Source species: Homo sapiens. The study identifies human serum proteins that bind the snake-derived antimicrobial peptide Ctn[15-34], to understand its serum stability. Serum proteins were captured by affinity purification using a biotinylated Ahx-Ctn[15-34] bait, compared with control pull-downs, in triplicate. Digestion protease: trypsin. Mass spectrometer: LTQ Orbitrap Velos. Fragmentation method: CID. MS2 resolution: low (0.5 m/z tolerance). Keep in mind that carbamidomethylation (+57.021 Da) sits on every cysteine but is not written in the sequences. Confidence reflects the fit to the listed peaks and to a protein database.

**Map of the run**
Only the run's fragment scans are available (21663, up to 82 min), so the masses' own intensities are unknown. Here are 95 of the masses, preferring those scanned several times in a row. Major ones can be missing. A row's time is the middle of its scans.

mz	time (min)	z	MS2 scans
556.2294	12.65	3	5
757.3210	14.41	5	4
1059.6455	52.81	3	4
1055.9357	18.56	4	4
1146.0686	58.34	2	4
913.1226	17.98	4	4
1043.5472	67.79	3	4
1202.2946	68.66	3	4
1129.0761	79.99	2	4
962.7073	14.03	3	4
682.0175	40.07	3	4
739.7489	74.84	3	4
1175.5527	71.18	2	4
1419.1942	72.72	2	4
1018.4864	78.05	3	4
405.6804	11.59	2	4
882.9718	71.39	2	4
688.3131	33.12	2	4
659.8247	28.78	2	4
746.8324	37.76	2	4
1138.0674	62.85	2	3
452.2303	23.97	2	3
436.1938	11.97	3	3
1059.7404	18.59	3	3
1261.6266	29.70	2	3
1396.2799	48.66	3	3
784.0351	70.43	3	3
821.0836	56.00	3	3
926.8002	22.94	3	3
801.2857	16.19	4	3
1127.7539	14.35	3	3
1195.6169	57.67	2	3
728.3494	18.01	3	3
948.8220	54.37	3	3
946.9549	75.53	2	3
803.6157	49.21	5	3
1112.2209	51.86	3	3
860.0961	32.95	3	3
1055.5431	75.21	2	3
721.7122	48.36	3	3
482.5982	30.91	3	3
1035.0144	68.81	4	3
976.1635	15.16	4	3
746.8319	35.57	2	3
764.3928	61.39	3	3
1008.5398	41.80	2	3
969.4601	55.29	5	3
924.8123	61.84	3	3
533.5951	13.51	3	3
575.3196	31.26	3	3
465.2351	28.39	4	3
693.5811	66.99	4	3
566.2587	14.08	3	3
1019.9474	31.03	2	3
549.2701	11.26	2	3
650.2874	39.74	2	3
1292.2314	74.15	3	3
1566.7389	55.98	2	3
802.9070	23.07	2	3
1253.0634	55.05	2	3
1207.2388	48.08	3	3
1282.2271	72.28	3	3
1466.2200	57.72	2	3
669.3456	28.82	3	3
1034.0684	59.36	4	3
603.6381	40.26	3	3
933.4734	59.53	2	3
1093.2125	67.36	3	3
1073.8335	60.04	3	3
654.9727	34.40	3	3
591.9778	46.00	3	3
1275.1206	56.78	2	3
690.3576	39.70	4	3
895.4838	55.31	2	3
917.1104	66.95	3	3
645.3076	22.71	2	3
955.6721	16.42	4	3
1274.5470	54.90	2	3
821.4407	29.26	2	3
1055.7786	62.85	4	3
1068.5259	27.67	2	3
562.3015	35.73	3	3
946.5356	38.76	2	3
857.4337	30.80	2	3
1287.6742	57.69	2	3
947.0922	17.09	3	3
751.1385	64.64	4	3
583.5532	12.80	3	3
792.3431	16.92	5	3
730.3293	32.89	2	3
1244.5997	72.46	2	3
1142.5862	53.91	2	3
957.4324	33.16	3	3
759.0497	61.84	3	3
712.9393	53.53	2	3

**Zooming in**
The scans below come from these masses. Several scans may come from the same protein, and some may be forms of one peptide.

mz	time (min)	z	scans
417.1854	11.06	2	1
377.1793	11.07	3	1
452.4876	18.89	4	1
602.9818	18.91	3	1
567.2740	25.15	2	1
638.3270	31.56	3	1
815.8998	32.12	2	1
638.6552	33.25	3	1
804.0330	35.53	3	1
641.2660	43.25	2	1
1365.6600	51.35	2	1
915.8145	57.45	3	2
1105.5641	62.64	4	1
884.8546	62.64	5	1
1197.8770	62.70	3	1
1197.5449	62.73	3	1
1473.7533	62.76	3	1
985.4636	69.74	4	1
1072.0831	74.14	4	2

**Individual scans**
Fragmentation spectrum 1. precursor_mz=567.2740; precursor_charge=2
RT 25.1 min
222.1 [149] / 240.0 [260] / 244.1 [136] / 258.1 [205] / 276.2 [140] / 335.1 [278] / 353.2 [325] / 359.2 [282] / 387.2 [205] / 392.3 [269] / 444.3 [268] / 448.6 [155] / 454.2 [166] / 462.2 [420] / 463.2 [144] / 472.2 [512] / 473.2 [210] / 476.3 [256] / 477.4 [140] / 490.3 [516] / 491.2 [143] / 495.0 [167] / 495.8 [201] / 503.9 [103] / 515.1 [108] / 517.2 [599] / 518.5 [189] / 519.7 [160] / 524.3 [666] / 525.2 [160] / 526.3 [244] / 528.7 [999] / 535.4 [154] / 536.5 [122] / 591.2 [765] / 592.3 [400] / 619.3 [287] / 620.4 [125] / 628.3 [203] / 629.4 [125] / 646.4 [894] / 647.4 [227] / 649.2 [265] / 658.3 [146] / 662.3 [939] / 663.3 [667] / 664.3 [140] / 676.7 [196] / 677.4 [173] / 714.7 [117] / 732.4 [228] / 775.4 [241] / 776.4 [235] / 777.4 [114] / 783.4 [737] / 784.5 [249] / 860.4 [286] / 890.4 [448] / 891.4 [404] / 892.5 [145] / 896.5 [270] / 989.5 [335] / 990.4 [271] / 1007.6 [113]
Annotation:
  244.1 b3
  359.2 b4
  444.3 a5
  454.2 b5-H2O
  472.2 b5
  473.2 b5 isotope
  476.3 y4
  591.2 y5
  592.3 y5 isotope
  658.3 b7
  662.3 y6
  775.4 y7
  890.4 y8
  989.5 y9
Leading candidate: SGVDLADSNQK
Match probability: 99%

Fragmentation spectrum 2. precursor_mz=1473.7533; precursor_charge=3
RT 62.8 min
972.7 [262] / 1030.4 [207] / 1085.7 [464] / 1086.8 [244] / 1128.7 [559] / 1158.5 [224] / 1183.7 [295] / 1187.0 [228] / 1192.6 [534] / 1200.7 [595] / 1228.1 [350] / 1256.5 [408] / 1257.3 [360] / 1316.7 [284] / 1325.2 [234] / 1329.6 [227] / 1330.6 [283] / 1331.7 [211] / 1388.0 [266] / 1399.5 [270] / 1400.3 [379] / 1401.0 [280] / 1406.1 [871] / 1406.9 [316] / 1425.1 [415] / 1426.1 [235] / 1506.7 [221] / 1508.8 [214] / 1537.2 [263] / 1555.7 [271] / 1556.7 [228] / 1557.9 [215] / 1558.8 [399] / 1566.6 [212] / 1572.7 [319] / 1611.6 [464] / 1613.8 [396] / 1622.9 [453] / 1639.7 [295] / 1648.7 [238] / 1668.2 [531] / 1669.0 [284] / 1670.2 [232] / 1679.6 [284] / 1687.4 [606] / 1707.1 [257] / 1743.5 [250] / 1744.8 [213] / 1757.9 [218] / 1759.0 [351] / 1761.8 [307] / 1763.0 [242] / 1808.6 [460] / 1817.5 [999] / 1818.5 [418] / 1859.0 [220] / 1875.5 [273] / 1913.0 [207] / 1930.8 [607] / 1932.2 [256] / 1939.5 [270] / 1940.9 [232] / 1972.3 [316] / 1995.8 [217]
Annotation:
  972.7 y8
  1085.7 y9
  1086.8 y9 isotope
  1158.5 b10-H2O
  1200.7 y10
  1228.1 y22++
  1256.5 y23++
  1406.1 y37+++
  1555.7 y13-NH3
  1556.7 y13-NH3 isotope
  1558.8 y28++
  1572.7 y13
  1648.7 b14
  1668.2 b30++
  1687.4 y30++
  1743.5 y31++
  1744.8 b15-NH3
  1757.9 y15
  1761.8 b15
  1859.0 y16
  1930.8 b35++
  1939.5 y34++
  1972.3 y17
Leading candidate: GFPIKEDFLEQSEQLFGAKPVSLTGKQEDDLANINQWVK
Match probability: 90%

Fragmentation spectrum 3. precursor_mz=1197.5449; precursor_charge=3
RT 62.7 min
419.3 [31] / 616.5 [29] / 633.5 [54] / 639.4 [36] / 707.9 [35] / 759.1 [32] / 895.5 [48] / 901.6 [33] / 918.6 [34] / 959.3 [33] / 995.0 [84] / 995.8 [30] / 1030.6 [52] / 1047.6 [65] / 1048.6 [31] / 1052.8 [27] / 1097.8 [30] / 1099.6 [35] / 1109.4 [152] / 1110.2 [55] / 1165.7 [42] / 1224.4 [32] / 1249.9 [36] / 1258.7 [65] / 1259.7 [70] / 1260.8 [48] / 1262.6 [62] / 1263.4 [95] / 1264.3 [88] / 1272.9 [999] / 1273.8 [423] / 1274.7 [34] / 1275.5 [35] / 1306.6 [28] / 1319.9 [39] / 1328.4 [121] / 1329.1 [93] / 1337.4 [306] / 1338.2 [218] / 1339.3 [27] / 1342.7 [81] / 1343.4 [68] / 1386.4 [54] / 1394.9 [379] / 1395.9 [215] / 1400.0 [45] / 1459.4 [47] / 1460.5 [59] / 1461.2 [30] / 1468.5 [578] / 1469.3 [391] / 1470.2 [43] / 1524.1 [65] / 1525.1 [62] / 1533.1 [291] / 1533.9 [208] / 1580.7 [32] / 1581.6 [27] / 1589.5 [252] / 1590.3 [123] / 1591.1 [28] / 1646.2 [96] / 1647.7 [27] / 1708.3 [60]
Annotation:
  419.3 y3
  633.5 y5
  707.9 y11++
  918.6 b7
  995.0 y16++
  1047.6 b8
  1048.6 b8 isotope
  1109.4 y18++
  1258.7 y10
  1272.9 y21++
  1328.4 y22-H2O++
  1337.4 y22++
  1394.9 y23++
  1468.5 y24++
  1533.1 y25++
  1589.5 y26++
  1646.2 y27++
Leading candidate: WNILEFDEPTENDAQCLTRPYYSDVDIMR
Match probability: 99%

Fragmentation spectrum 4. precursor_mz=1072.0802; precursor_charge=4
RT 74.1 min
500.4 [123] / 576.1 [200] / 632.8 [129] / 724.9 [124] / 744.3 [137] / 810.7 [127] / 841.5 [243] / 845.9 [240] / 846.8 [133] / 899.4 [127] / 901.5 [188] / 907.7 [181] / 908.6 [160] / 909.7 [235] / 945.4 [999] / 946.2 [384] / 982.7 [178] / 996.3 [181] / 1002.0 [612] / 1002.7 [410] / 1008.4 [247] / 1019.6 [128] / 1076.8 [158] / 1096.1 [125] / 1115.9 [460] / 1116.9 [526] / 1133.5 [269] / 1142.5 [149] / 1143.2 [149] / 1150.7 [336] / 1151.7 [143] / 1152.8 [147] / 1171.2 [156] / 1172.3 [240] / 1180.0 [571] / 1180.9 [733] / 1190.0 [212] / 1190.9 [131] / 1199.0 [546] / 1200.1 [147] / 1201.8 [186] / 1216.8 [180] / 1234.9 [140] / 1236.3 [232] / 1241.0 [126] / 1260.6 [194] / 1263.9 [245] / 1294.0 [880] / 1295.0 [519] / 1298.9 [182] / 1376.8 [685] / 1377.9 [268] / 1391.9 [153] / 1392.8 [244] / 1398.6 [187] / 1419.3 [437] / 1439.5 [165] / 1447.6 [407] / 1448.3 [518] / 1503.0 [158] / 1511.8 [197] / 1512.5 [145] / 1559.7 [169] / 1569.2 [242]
Annotation:
  576.1 b10++
  632.8 b11++
  845.9 y15++ or y7
  907.7 b16++
  909.7 y16++
  945.4 y17++
  982.7 y8
  1002.0 y18++ or y27-H2O+++
  1076.8 b19-H2O++
  1115.9 y20++
  1142.5 b20++
  1150.7 b10
  1151.7 b10 isotope
  1180.0 y21++
  1199.0 b21++
  1236.3 y22++
  1263.9 b11
  1294.0 y23++
  1376.8 y12
  1377.9 y12 isotope
  1391.9 b12
  1398.6 b25++
  1447.6 y26++
Leading candidate: TIHLTM(+15.99)PQLVLQGSYDLQDLLAQAELPAILHTELNLQK picked at isotope +1
Match probability: 25%
Competing matches: TIHLTM(+15.99)PQLVLQGSYDLQDLLAQ(+0.98)AELPAILHTELNLQK [20%]; TIHLTM(+15.99)PQLVLQGSYDLQ(+0.98)DLLAQAELPAILHTELNLQK [20%]; TIHLTM(+15.99)PQLVLQGSYDLQDLLAQAELPAILHTELN(+0.98)LQK [5%]; another sequence or form [30%]

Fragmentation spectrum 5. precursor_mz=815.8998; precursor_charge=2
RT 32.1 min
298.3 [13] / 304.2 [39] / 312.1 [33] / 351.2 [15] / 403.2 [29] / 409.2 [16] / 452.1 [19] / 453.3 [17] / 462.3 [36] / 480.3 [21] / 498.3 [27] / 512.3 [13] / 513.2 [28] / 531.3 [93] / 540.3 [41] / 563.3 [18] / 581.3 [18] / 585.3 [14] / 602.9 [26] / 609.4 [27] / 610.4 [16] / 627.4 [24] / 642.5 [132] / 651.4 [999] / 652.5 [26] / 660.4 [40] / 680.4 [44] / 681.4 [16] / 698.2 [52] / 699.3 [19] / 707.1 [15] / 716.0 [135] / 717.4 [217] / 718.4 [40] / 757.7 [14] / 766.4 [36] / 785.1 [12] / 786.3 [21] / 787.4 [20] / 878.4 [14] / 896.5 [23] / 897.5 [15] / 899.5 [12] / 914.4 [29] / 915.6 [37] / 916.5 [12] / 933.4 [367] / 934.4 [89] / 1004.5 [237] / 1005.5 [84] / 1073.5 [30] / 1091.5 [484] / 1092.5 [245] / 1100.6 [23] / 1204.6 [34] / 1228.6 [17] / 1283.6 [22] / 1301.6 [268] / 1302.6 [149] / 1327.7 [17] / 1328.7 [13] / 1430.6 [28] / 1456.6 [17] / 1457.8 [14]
Annotation:
  304.2 y2
  312.1 b3-H2O
  403.2 y3
  409.2 b4-H2O
  513.2 y4-H2O
  531.3 y4
  540.3 b5
  602.9 y11++
  609.4 b6-H2O
  627.4 b6
  642.5 y12-H2O++ or y5-H2O
  651.4 y12++
  660.4 y5
  680.4 b7-H2O
  681.4 b7-H2O isotope
  716.0 y13++
  717.4 y6
  718.4 y6 isotope
  766.4 y14++
  896.5 b9-H2O
  897.5 b9-H2O isotope
  914.4 b9
  915.6 y8-H2O
  933.4 y8
  934.4 y8 isotope
  1004.5 y9
  1005.5 y9 isotope
  1073.5 y10-H2O
  1091.5 y10
  1092.5 y10 isotope
  1100.6 b11
  1204.6 y11
  1228.6 b12
  1283.6 y12-H2O
  1301.6 y12
  1302.6 y12 isotope
  1327.7 b13
  1328.7 b13 isotope
  1430.6 y13
  1456.6 b14
  1457.8 b14 isotope
Leading candidate: VTEPISAESGEQVER
Match probability: 99%

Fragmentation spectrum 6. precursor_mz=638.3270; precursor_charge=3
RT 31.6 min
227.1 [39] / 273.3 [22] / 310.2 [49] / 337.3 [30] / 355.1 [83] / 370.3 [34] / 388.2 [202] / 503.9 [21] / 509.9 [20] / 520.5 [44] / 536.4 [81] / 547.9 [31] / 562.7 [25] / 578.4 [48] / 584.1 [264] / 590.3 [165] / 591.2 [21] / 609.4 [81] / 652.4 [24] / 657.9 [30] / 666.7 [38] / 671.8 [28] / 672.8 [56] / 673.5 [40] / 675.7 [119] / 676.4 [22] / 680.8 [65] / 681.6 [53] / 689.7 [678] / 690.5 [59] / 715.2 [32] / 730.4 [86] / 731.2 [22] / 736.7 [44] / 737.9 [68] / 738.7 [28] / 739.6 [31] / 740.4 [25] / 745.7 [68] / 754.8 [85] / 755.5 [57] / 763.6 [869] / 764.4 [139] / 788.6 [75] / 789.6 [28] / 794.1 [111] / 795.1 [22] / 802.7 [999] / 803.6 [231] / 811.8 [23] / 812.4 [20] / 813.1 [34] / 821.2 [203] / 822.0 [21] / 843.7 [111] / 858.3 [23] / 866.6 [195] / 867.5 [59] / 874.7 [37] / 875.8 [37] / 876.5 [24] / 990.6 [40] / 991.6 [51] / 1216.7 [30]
Annotation:
  273.3 b3
  310.2 y2
  370.3 b4-H2O
  388.2 b4
  520.5 b9++
  536.4 y4
  590.3 y15+++
  609.4 y16+++
  657.9 y11++
  689.7 b13++
  737.9 b14++
  754.8 y13-NH3++ or y13-H2O++
  763.6 y13++
  802.7 b15++
  821.2 y14++
  866.6 b16++
  874.7 y8
Leading candidate: SGKDPNHFRPAGLPEKY
Match probability: 99%

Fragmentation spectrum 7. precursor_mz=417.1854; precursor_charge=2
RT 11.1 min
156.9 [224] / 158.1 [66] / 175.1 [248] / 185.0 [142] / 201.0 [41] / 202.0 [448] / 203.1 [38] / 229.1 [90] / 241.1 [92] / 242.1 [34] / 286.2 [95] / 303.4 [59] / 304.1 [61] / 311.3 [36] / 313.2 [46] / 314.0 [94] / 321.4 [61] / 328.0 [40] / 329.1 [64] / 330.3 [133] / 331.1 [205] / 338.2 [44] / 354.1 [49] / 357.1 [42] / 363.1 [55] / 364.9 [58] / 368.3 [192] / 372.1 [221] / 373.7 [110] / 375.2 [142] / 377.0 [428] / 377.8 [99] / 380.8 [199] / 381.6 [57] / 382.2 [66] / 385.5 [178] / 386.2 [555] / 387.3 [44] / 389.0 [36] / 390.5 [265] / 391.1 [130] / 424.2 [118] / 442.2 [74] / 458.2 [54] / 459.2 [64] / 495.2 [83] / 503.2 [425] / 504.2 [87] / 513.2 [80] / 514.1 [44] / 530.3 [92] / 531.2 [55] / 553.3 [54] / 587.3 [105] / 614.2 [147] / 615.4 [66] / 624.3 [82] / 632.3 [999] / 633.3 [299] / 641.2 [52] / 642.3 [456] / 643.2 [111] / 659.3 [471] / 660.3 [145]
Annotation:
  175.1 y1
  201.0 b2
  286.2 y2-H2O
  304.1 y2
  375.2 y3
  459.2 b4
  504.2 y4
  530.3 b5
  633.3 y5
  641.2 b6-H2O
  659.3 b6
  660.3 b6 isotope
Leading candidate: EAEEAER
Match probability: 95%

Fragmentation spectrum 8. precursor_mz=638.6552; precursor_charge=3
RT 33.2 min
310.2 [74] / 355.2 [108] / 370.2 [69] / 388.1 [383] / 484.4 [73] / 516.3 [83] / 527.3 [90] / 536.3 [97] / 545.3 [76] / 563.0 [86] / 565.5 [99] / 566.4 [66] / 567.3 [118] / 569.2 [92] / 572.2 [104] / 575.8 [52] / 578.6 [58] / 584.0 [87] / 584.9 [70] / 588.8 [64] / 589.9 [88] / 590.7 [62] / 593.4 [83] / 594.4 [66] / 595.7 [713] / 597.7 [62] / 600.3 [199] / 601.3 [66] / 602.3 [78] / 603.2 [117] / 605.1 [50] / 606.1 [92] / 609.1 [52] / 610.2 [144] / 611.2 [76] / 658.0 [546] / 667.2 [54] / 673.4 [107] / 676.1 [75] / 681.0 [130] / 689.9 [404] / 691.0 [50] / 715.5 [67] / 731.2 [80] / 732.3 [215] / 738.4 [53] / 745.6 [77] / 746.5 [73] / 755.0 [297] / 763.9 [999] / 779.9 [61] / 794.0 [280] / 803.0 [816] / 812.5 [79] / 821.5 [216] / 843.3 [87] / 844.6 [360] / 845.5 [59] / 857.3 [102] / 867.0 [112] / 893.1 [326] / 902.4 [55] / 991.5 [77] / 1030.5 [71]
Against scan 6, this peptide measures about 0.98 Da heavier. Shared peaks include that scan's b13++, b15++, b16++, y2, y4, y11++, y13++ and y14++.
Annotation:
  310.2 y2
  370.2 b4-H2O
  388.1 b4
  516.3 y9++
  536.3 y4
  569.2 b10++
  595.7 b11-H2O++
  600.3 b6
  601.3 b6 isotope
  658.0 y11++
  681.0 b13-H2O++
  689.9 b13++
  715.5 y12++
  738.4 b14++
  755.0 y13-H2O++
  763.9 y13++
  794.0 b15-H2O++
  803.0 b15++
  821.5 y14++
  867.0 b16++
  1030.5 y9
Leading candidate: SGKDPN(+0.98)HFRPAGLPEKY
Match probability: 90%

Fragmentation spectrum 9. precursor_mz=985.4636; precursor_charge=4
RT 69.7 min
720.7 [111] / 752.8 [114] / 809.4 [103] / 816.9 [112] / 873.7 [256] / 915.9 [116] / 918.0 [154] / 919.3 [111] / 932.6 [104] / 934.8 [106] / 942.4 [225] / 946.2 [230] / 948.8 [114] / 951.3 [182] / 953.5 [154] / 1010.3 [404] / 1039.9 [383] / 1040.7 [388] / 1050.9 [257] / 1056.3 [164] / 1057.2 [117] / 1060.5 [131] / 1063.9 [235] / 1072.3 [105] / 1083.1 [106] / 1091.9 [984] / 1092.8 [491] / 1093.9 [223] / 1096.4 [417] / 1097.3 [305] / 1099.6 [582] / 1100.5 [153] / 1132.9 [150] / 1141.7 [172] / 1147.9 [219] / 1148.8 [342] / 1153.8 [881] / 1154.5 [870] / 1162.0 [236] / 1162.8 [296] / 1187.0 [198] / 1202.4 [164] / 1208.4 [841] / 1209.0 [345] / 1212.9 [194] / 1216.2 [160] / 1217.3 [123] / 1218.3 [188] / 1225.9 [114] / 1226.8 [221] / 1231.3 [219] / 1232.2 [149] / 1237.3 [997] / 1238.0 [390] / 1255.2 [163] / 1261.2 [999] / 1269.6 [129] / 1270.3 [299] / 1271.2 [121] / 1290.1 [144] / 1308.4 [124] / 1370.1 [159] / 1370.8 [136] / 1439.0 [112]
Annotation:
  1010.3 y16++
  1091.9 y17++
  1099.6 y26+++
  1153.8 b19++ or y27+++
  1212.9 y19++
  1218.3 b20++
  1237.3 y29+++
  1269.6 b11-H2O or y20++
  1370.1 y22++
Leading candidate: ASASYYEQYHSLNEIYSWIEFITERHPDM(+15.99)LTK picked at isotope +1
Match probability: 40%
Competing matches: ASASYYEQYHSLN(+0.98)EIYSWIEFITERHPDM(+15.99)LTK [25%]; ASASYYEQ(+0.98)YHSLNEIYSWIEFITERHPDM(+15.99)LTK [5%]; another sequence or form [30%]

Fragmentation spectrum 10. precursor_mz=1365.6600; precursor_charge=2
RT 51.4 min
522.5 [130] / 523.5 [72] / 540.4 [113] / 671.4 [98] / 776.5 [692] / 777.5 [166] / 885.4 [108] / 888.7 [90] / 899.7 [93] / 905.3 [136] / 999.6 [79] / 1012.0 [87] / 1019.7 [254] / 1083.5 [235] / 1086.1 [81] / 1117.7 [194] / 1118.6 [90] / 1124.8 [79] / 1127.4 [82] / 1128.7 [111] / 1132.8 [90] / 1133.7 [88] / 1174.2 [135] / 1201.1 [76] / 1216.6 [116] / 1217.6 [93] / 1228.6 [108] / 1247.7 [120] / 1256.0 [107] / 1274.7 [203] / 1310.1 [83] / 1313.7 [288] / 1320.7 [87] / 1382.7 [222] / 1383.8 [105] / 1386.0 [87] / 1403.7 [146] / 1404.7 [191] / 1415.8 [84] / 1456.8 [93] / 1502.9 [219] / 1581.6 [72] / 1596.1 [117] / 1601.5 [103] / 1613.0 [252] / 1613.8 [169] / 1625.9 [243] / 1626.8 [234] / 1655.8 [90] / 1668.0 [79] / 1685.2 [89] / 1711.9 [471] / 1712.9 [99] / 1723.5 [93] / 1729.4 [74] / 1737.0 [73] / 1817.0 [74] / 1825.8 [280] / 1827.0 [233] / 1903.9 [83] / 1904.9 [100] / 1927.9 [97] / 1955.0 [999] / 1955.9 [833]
Against scan 5, the neutral mass is about 1099.52 Da heavier. Shared peaks include that scan's b5, b12 and b14. Shifted by that mass, divided by the ion's charge: that scan's y2 to 1403.7 (y12 here), y3 to 1502.9 (y13 here), y6 to 1817.0 (y16 here), y12++ to 1201.1 (y22++ here).
Annotation:
  522.5 b5-H2O
  540.4 b5
  776.5 y7
  777.5 y7 isotope
  905.3 y8
  1019.7 y9
  1201.1 y22++
  1228.6 b12
  1247.7 b23++
  1274.7 y11
  1403.7 y12
  1456.8 b14
  1502.9 y13
  1613.0 b15
  1711.9 b16
  1712.9 b16 isotope
  1817.0 y16
  1825.8 b17
  1827.0 b17 isotope
  1903.9 y17
  1904.9 y17 isotope
  1955.0 b18
  1955.9 b18 isotope
Leading candidate: VTEPISAESGEQVERVNEPSILEMS
Match probability: 99%

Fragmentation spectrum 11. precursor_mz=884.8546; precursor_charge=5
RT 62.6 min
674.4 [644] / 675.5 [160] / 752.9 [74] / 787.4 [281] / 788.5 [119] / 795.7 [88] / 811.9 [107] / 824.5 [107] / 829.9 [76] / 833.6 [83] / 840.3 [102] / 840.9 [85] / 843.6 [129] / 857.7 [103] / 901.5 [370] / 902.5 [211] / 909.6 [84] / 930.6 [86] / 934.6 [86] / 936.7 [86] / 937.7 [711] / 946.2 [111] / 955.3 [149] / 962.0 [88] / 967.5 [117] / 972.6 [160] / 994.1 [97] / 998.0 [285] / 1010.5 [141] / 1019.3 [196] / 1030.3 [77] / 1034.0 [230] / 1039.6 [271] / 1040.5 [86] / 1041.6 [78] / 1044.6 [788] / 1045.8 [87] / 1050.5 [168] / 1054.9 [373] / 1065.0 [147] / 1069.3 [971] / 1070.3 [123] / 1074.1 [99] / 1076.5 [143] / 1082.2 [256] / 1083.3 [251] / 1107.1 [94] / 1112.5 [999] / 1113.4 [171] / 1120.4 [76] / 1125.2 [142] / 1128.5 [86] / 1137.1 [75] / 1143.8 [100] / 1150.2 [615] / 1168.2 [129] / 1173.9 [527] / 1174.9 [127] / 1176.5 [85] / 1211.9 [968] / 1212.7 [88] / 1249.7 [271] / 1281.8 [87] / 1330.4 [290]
Annotation:
  674.4 y5
  675.5 y5 isotope
  752.9 y20+++
  787.4 y6 or b7
  901.5 y7
  902.5 y7 isotope
  930.6 y16++
  972.6 y8
  1019.3 b18++
  1128.5 y20++
  1211.9 y32+++ or b33+++
Leading candidate: GFPIKEDFLEQSEQLFGAKPVSLTGKQ(+0.98)EDDLANINQWVK
Match probability: 40%
Competing matches: GFPIKEDFLEQSEQLFGAKPVSLTGKQEDDLANINQWVK picked at isotope +1 [10%]; GFPIKEDFLEQSEQ(+0.98)LFGAKPVSLTGKQEDDLANINQWVK [5%]; GFPIKEDFLEQ(+0.98)SEQLFGAKPVSLTGKQEDDLANINQWVK [5%]; another sequence or form [40%]

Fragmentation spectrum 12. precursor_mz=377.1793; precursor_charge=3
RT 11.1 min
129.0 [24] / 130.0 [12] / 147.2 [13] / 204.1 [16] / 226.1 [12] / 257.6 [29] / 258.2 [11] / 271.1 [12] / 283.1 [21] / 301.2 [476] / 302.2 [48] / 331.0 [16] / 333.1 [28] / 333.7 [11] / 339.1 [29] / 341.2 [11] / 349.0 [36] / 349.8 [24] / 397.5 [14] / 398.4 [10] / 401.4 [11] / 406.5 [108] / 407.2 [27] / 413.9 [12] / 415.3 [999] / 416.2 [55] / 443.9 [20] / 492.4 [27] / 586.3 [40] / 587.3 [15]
Annotation:
  257.6 b5++
  283.1 b3-H2O
  301.2 b3
  406.5 y8-H2O++
  415.3 y8++
Leading candidate: EGNRGGDAEPK
Match probability: 90%

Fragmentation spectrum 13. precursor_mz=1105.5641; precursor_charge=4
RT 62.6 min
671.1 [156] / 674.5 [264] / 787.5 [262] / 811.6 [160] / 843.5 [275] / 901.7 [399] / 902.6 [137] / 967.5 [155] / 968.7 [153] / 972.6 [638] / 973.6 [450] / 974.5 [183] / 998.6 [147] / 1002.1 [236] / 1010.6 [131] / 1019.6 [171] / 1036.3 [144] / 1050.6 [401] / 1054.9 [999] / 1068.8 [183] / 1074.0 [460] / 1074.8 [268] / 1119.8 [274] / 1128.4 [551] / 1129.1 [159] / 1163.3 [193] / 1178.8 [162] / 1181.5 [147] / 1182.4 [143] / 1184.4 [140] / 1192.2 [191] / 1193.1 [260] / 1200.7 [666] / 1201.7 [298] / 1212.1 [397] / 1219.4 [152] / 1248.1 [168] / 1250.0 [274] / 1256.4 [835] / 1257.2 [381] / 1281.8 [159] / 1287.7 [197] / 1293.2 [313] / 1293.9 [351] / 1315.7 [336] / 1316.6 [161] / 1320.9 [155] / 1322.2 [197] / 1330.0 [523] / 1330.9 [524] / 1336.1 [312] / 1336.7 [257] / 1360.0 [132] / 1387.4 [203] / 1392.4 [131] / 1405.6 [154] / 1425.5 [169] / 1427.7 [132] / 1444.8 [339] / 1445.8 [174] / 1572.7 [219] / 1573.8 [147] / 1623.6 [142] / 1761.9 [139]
Same neutral mass as scan 2, at another charge and at about the same time. Shared peaks include that scan's b15, y8, y10, y13 and y23++.
Annotation:
  674.5 y5
  787.5 y6 or b7
  901.7 y7
  902.6 y7 isotope
  967.5 y26+++
  972.6 y8
  973.6 y8 isotope
  1074.0 b29+++ or b19-H2O++
  1128.4 y20++
  1192.2 y21++
  1200.7 y10
  1201.7 y10 isotope
  1212.1 y32+++ or b33+++
  1256.4 y23++
  1287.7 b11-NH3 or b35+++
  1293.2 y34+++
  1315.7 y11
  1316.6 y11 isotope
  1320.9 y24-H2O++
  1330.0 y24++
  1336.1 y35+++
  1392.4 b37+++
  1427.7 y12-NH3
  1444.8 y12
  1445.8 y12 isotope
  1572.7 y13
  1573.8 y13 isotope
  1761.9 b15
Leading candidate: GFPIKEDFLEQSEQLFGAKPVSLTGKQEDDLANINQWVK
Match probability: 99%

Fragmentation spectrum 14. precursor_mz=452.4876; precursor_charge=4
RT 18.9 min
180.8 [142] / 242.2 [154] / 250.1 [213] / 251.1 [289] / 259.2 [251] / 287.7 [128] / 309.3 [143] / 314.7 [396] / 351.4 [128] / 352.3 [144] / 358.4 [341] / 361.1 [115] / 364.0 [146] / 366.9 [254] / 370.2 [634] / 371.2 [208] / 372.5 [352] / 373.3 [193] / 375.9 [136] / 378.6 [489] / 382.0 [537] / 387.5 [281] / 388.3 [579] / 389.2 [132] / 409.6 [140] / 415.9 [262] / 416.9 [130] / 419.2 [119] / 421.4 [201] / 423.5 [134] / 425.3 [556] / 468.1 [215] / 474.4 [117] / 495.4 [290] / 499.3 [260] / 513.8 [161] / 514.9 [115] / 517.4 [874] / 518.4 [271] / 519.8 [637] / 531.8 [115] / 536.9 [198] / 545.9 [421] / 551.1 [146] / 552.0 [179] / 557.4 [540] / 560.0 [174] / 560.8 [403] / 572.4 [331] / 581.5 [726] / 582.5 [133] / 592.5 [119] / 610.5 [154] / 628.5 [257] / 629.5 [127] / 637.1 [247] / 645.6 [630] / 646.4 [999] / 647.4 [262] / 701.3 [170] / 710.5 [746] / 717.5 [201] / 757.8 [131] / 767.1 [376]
Annotation:
  259.2 b4++ or y4++
  287.7 b5++ or b8+++
  387.5 b7++
  388.3 y3 or b3
  495.4 b9++
  499.3 b4-H2O or y4-H2O
  517.4 y4
  518.4 y4 isotope
  519.8 y14+++
  545.9 b10++
  557.4 y15+++
  581.5 b11++
  645.6 y12++ or b12++
  646.4 y5
  647.4 y5 isotope
  710.5 y13++ or b13++
  717.5 y6
  767.1 b14++
Leading candidate: HLHEGAKSETAEELKK
Match probability: 99%

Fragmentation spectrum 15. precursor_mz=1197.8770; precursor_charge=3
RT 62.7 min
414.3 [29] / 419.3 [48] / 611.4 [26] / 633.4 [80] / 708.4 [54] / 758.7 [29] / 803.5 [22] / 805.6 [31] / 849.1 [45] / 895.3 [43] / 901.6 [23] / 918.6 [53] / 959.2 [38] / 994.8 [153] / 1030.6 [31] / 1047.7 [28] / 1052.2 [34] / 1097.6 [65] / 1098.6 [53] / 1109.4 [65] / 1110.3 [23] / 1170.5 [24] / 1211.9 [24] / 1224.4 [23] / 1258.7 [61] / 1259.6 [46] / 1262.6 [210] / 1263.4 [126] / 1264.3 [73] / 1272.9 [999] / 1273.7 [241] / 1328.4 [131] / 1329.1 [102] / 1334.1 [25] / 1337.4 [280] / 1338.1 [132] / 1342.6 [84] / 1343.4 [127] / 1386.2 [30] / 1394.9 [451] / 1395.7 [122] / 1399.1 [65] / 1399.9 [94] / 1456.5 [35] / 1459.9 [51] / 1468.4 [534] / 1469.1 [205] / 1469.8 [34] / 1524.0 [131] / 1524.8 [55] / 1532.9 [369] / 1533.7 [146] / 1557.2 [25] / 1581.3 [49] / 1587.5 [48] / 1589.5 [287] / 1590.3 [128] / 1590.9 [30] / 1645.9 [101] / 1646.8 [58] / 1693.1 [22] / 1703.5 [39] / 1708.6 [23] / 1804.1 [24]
Annotation:
  414.3 b3
  419.3 y3
  633.4 y5
  803.5 b6
  895.3 y14++
  918.6 b7
  994.8 y16++
  1109.4 y18++
  1224.4 y20++
  1258.7 y10
  1259.6 y10 isotope
  1272.9 y21++
  1337.4 y22++
  1386.2 y23-H2O++
  1394.9 y23++
  1468.4 y24++
  1532.9 y25++
  1587.5 b26++
  1589.5 y26++
  1703.5 y28++
Leading candidate: WNILEFDEPTENDAQ(+0.98)CLTRPYYSDVDIMR
Match probability: 35%
Competing matches: WNILEFDEPTEN(+0.98)DAQCLTRPYYSDVDIMR [35%]; another sequence or form [30%]
The fragments leave the site open.

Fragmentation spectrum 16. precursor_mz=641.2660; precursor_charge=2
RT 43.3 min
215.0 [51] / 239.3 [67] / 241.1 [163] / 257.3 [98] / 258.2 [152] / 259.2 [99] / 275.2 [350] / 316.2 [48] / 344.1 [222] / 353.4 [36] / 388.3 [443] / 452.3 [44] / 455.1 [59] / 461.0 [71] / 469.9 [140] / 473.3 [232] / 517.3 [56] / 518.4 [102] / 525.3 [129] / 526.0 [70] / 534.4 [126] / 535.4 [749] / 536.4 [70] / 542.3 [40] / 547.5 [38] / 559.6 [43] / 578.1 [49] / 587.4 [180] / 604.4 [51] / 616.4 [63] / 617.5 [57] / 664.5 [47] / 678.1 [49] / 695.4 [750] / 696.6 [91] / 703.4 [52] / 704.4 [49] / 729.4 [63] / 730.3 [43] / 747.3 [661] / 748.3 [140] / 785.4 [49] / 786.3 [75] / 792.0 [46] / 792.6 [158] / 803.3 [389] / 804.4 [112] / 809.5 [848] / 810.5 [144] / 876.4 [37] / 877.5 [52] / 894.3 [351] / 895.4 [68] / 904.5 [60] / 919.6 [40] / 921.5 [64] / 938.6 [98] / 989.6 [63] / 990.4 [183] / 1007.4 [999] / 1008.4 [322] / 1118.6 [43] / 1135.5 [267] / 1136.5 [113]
Annotation: no assignments
Leading candidate: no peptide assigned

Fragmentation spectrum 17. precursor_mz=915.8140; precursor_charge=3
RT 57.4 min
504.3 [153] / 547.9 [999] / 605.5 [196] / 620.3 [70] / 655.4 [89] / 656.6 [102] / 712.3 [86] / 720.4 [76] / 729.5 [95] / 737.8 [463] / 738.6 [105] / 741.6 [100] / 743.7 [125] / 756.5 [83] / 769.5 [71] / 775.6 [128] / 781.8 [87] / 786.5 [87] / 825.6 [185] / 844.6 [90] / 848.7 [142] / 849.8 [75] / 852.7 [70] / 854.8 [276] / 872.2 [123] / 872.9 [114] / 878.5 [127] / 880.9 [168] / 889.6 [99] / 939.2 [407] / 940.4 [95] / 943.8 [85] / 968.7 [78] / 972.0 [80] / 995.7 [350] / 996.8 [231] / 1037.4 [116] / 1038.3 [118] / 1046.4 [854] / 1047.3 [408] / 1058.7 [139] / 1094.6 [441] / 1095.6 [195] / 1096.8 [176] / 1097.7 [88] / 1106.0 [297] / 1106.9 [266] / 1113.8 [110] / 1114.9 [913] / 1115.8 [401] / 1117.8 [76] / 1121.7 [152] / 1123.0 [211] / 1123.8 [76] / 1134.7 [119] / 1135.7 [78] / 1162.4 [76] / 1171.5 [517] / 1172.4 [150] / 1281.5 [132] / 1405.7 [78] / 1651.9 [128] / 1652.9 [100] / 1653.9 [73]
Annotation:
  504.3 y4
  547.9 y9++
  605.5 y10++
  655.4 b6
  712.3 b13++ or y12++
  743.7 y19+++
  756.5 b7
  775.6 y6
  825.6 y14++
  854.8 y22+++ or b16++
  878.5 y23+++
  889.6 y15++
  939.2 y16++
  968.7 b9
  995.7 y17++
  1037.4 y8
  1046.4 y18++
  1094.6 y9
  1095.6 y9 isotope
  1114.9 y19++
  1121.7 b20++
  1171.5 y20++
  1281.5 y22++
  1651.9 b15
  1652.9 b15 isotope
Leading candidate: LAGYLHTLVQNLVNN(+0.98)GYVRDETVR
Match probability: 95%

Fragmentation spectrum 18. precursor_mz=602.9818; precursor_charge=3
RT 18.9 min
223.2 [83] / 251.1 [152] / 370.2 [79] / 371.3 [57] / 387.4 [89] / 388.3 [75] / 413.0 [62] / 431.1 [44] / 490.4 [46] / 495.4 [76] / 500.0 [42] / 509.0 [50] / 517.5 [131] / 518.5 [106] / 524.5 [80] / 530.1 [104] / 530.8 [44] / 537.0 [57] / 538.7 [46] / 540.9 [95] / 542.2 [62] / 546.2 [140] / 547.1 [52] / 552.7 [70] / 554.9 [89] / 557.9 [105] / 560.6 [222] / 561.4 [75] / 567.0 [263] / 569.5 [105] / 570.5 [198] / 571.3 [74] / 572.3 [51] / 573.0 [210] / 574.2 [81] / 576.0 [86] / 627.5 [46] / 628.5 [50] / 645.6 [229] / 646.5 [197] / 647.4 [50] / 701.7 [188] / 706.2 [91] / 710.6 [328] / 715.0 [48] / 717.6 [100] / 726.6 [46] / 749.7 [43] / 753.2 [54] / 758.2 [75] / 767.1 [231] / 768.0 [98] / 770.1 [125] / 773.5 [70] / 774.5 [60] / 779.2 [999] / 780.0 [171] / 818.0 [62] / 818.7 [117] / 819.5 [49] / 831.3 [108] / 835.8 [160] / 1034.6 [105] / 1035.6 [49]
The same neutral mass as scan 14, in a different charge state and at about the same time. Shared peaks include scan 14's b7++, b9++, b10++, b14++ and y6.
Annotation:
  223.2 a2
  387.4 b7++
  495.4 b9++
  517.5 y4 or b4
  546.2 b10++
  627.5 b6-H2O
  645.6 b6
  701.7 b13-H2O++ or y13-H2O++
  710.6 y13++ or b13++
  717.6 y6
  767.1 b14++
  770.1 y14-H2O++
  773.5 b7
  779.2 y14++
  818.7 y7
  819.5 y7 isotope
  831.3 b15++
  835.8 y15++
  1034.6 y9
  1035.6 y9 isotope
Leading candidate: HLHEGAKSETAEELKK
Match probability: 99%

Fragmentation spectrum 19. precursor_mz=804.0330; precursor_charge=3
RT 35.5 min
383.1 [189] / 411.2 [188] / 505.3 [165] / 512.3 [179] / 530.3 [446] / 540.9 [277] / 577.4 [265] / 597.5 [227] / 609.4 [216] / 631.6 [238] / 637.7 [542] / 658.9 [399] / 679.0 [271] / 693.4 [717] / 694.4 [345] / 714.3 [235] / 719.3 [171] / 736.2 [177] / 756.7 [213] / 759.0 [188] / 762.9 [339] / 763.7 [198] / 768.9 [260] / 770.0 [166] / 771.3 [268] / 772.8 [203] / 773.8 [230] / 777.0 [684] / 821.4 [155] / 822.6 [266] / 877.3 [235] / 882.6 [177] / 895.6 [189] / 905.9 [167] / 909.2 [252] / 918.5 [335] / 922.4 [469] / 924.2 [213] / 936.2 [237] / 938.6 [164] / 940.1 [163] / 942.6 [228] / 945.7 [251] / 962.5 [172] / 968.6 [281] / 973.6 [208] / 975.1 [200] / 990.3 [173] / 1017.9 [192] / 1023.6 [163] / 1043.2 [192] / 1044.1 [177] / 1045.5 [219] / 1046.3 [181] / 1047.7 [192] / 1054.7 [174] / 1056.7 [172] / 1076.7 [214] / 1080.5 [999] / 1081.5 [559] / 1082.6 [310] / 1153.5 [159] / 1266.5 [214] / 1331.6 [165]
Annotation:
  383.1 y3
  512.3 y8++ or y4-H2O
  530.3 y4
  540.9 y9++
  597.5 y10++
  609.4 b10++
  658.9 y16+++
  679.0 y11++
  693.4 y5
  736.2 y12++
  771.3 y13++
  821.4 y6
  922.4 b8-H2O
  1023.6 y8
  1080.5 y9
  1081.5 y9 isotope
Leading candidate: AYSDM(+15.99)REANYIGSDKYFHAR
Match probability: 99%

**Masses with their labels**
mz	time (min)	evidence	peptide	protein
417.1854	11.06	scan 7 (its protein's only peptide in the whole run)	EAEEAER	VGF (or a close relative) (rests on one peptide)
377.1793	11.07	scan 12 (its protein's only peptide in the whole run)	EGNRGGDAEPK	NHS (rests on one peptide)
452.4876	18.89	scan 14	HLHEGAKSETAEELKK	APOL1
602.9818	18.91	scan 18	HLHEGAKSETAEELKK	APOL1
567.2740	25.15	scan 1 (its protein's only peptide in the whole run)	SGVDLADSNQK	FLT4 (rests on one peptide)
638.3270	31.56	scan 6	SGKDPNHFRPAGLPEKY	SAA1
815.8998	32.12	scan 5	VTEPISAESGEQVER	APOL1
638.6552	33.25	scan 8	SGKDPN(+0.98)HFRPAGLPEKY	SAA1
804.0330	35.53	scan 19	AYSDM(+15.99)REANYIGSDKYFHAR	SAA2 (or a close relative)
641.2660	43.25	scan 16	not assigned	-
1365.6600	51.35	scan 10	VTEPISAESGEQVERVNEPSILEMS	APOL1
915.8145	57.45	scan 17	LAGYLHTLVQNLVNN(+0.98)GYVRDETVR	LCAT
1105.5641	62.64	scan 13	GFPIKEDFLEQSEQLFGAKPVSLTGKQEDDLANINQWVK	SERPINF2
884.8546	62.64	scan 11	GFPIKEDFLEQSEQLFGAKPVSLTGKQ(+0.98)EDDLANINQWVK (only a guess)	SERPINF2, if the peptide is right
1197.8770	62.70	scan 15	WNILEFDEPTENDAQ(+0.98)CLTRPYYSDVDIMR (only a guess)	F5, if the peptide is right
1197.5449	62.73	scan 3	WNILEFDEPTENDAQCLTRPYYSDVDIMR	F5
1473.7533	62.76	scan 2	GFPIKEDFLEQSEQLFGAKPVSLTGKQEDDLANINQWVK	SERPINF2
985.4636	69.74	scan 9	ASASYYEQYHSLNEIYSWIEFITERHPDM(+15.99)LTK picked at isotope +1 (only a guess)	CPB2, if the peptide is right
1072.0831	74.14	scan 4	TIHLTM(+15.99)PQLVLQGSYDLQDLLAQAELPAILHTELNLQK picked at isotope +1 (only a guess)	AGT, if the peptide is right

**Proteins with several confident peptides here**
- Scans 5, 10, 14 and 18: 3 peptides of Apolipoprotein L1 (APOL1, O14791). These scans cover residues 306-330 and 358-373 of its 398 residues.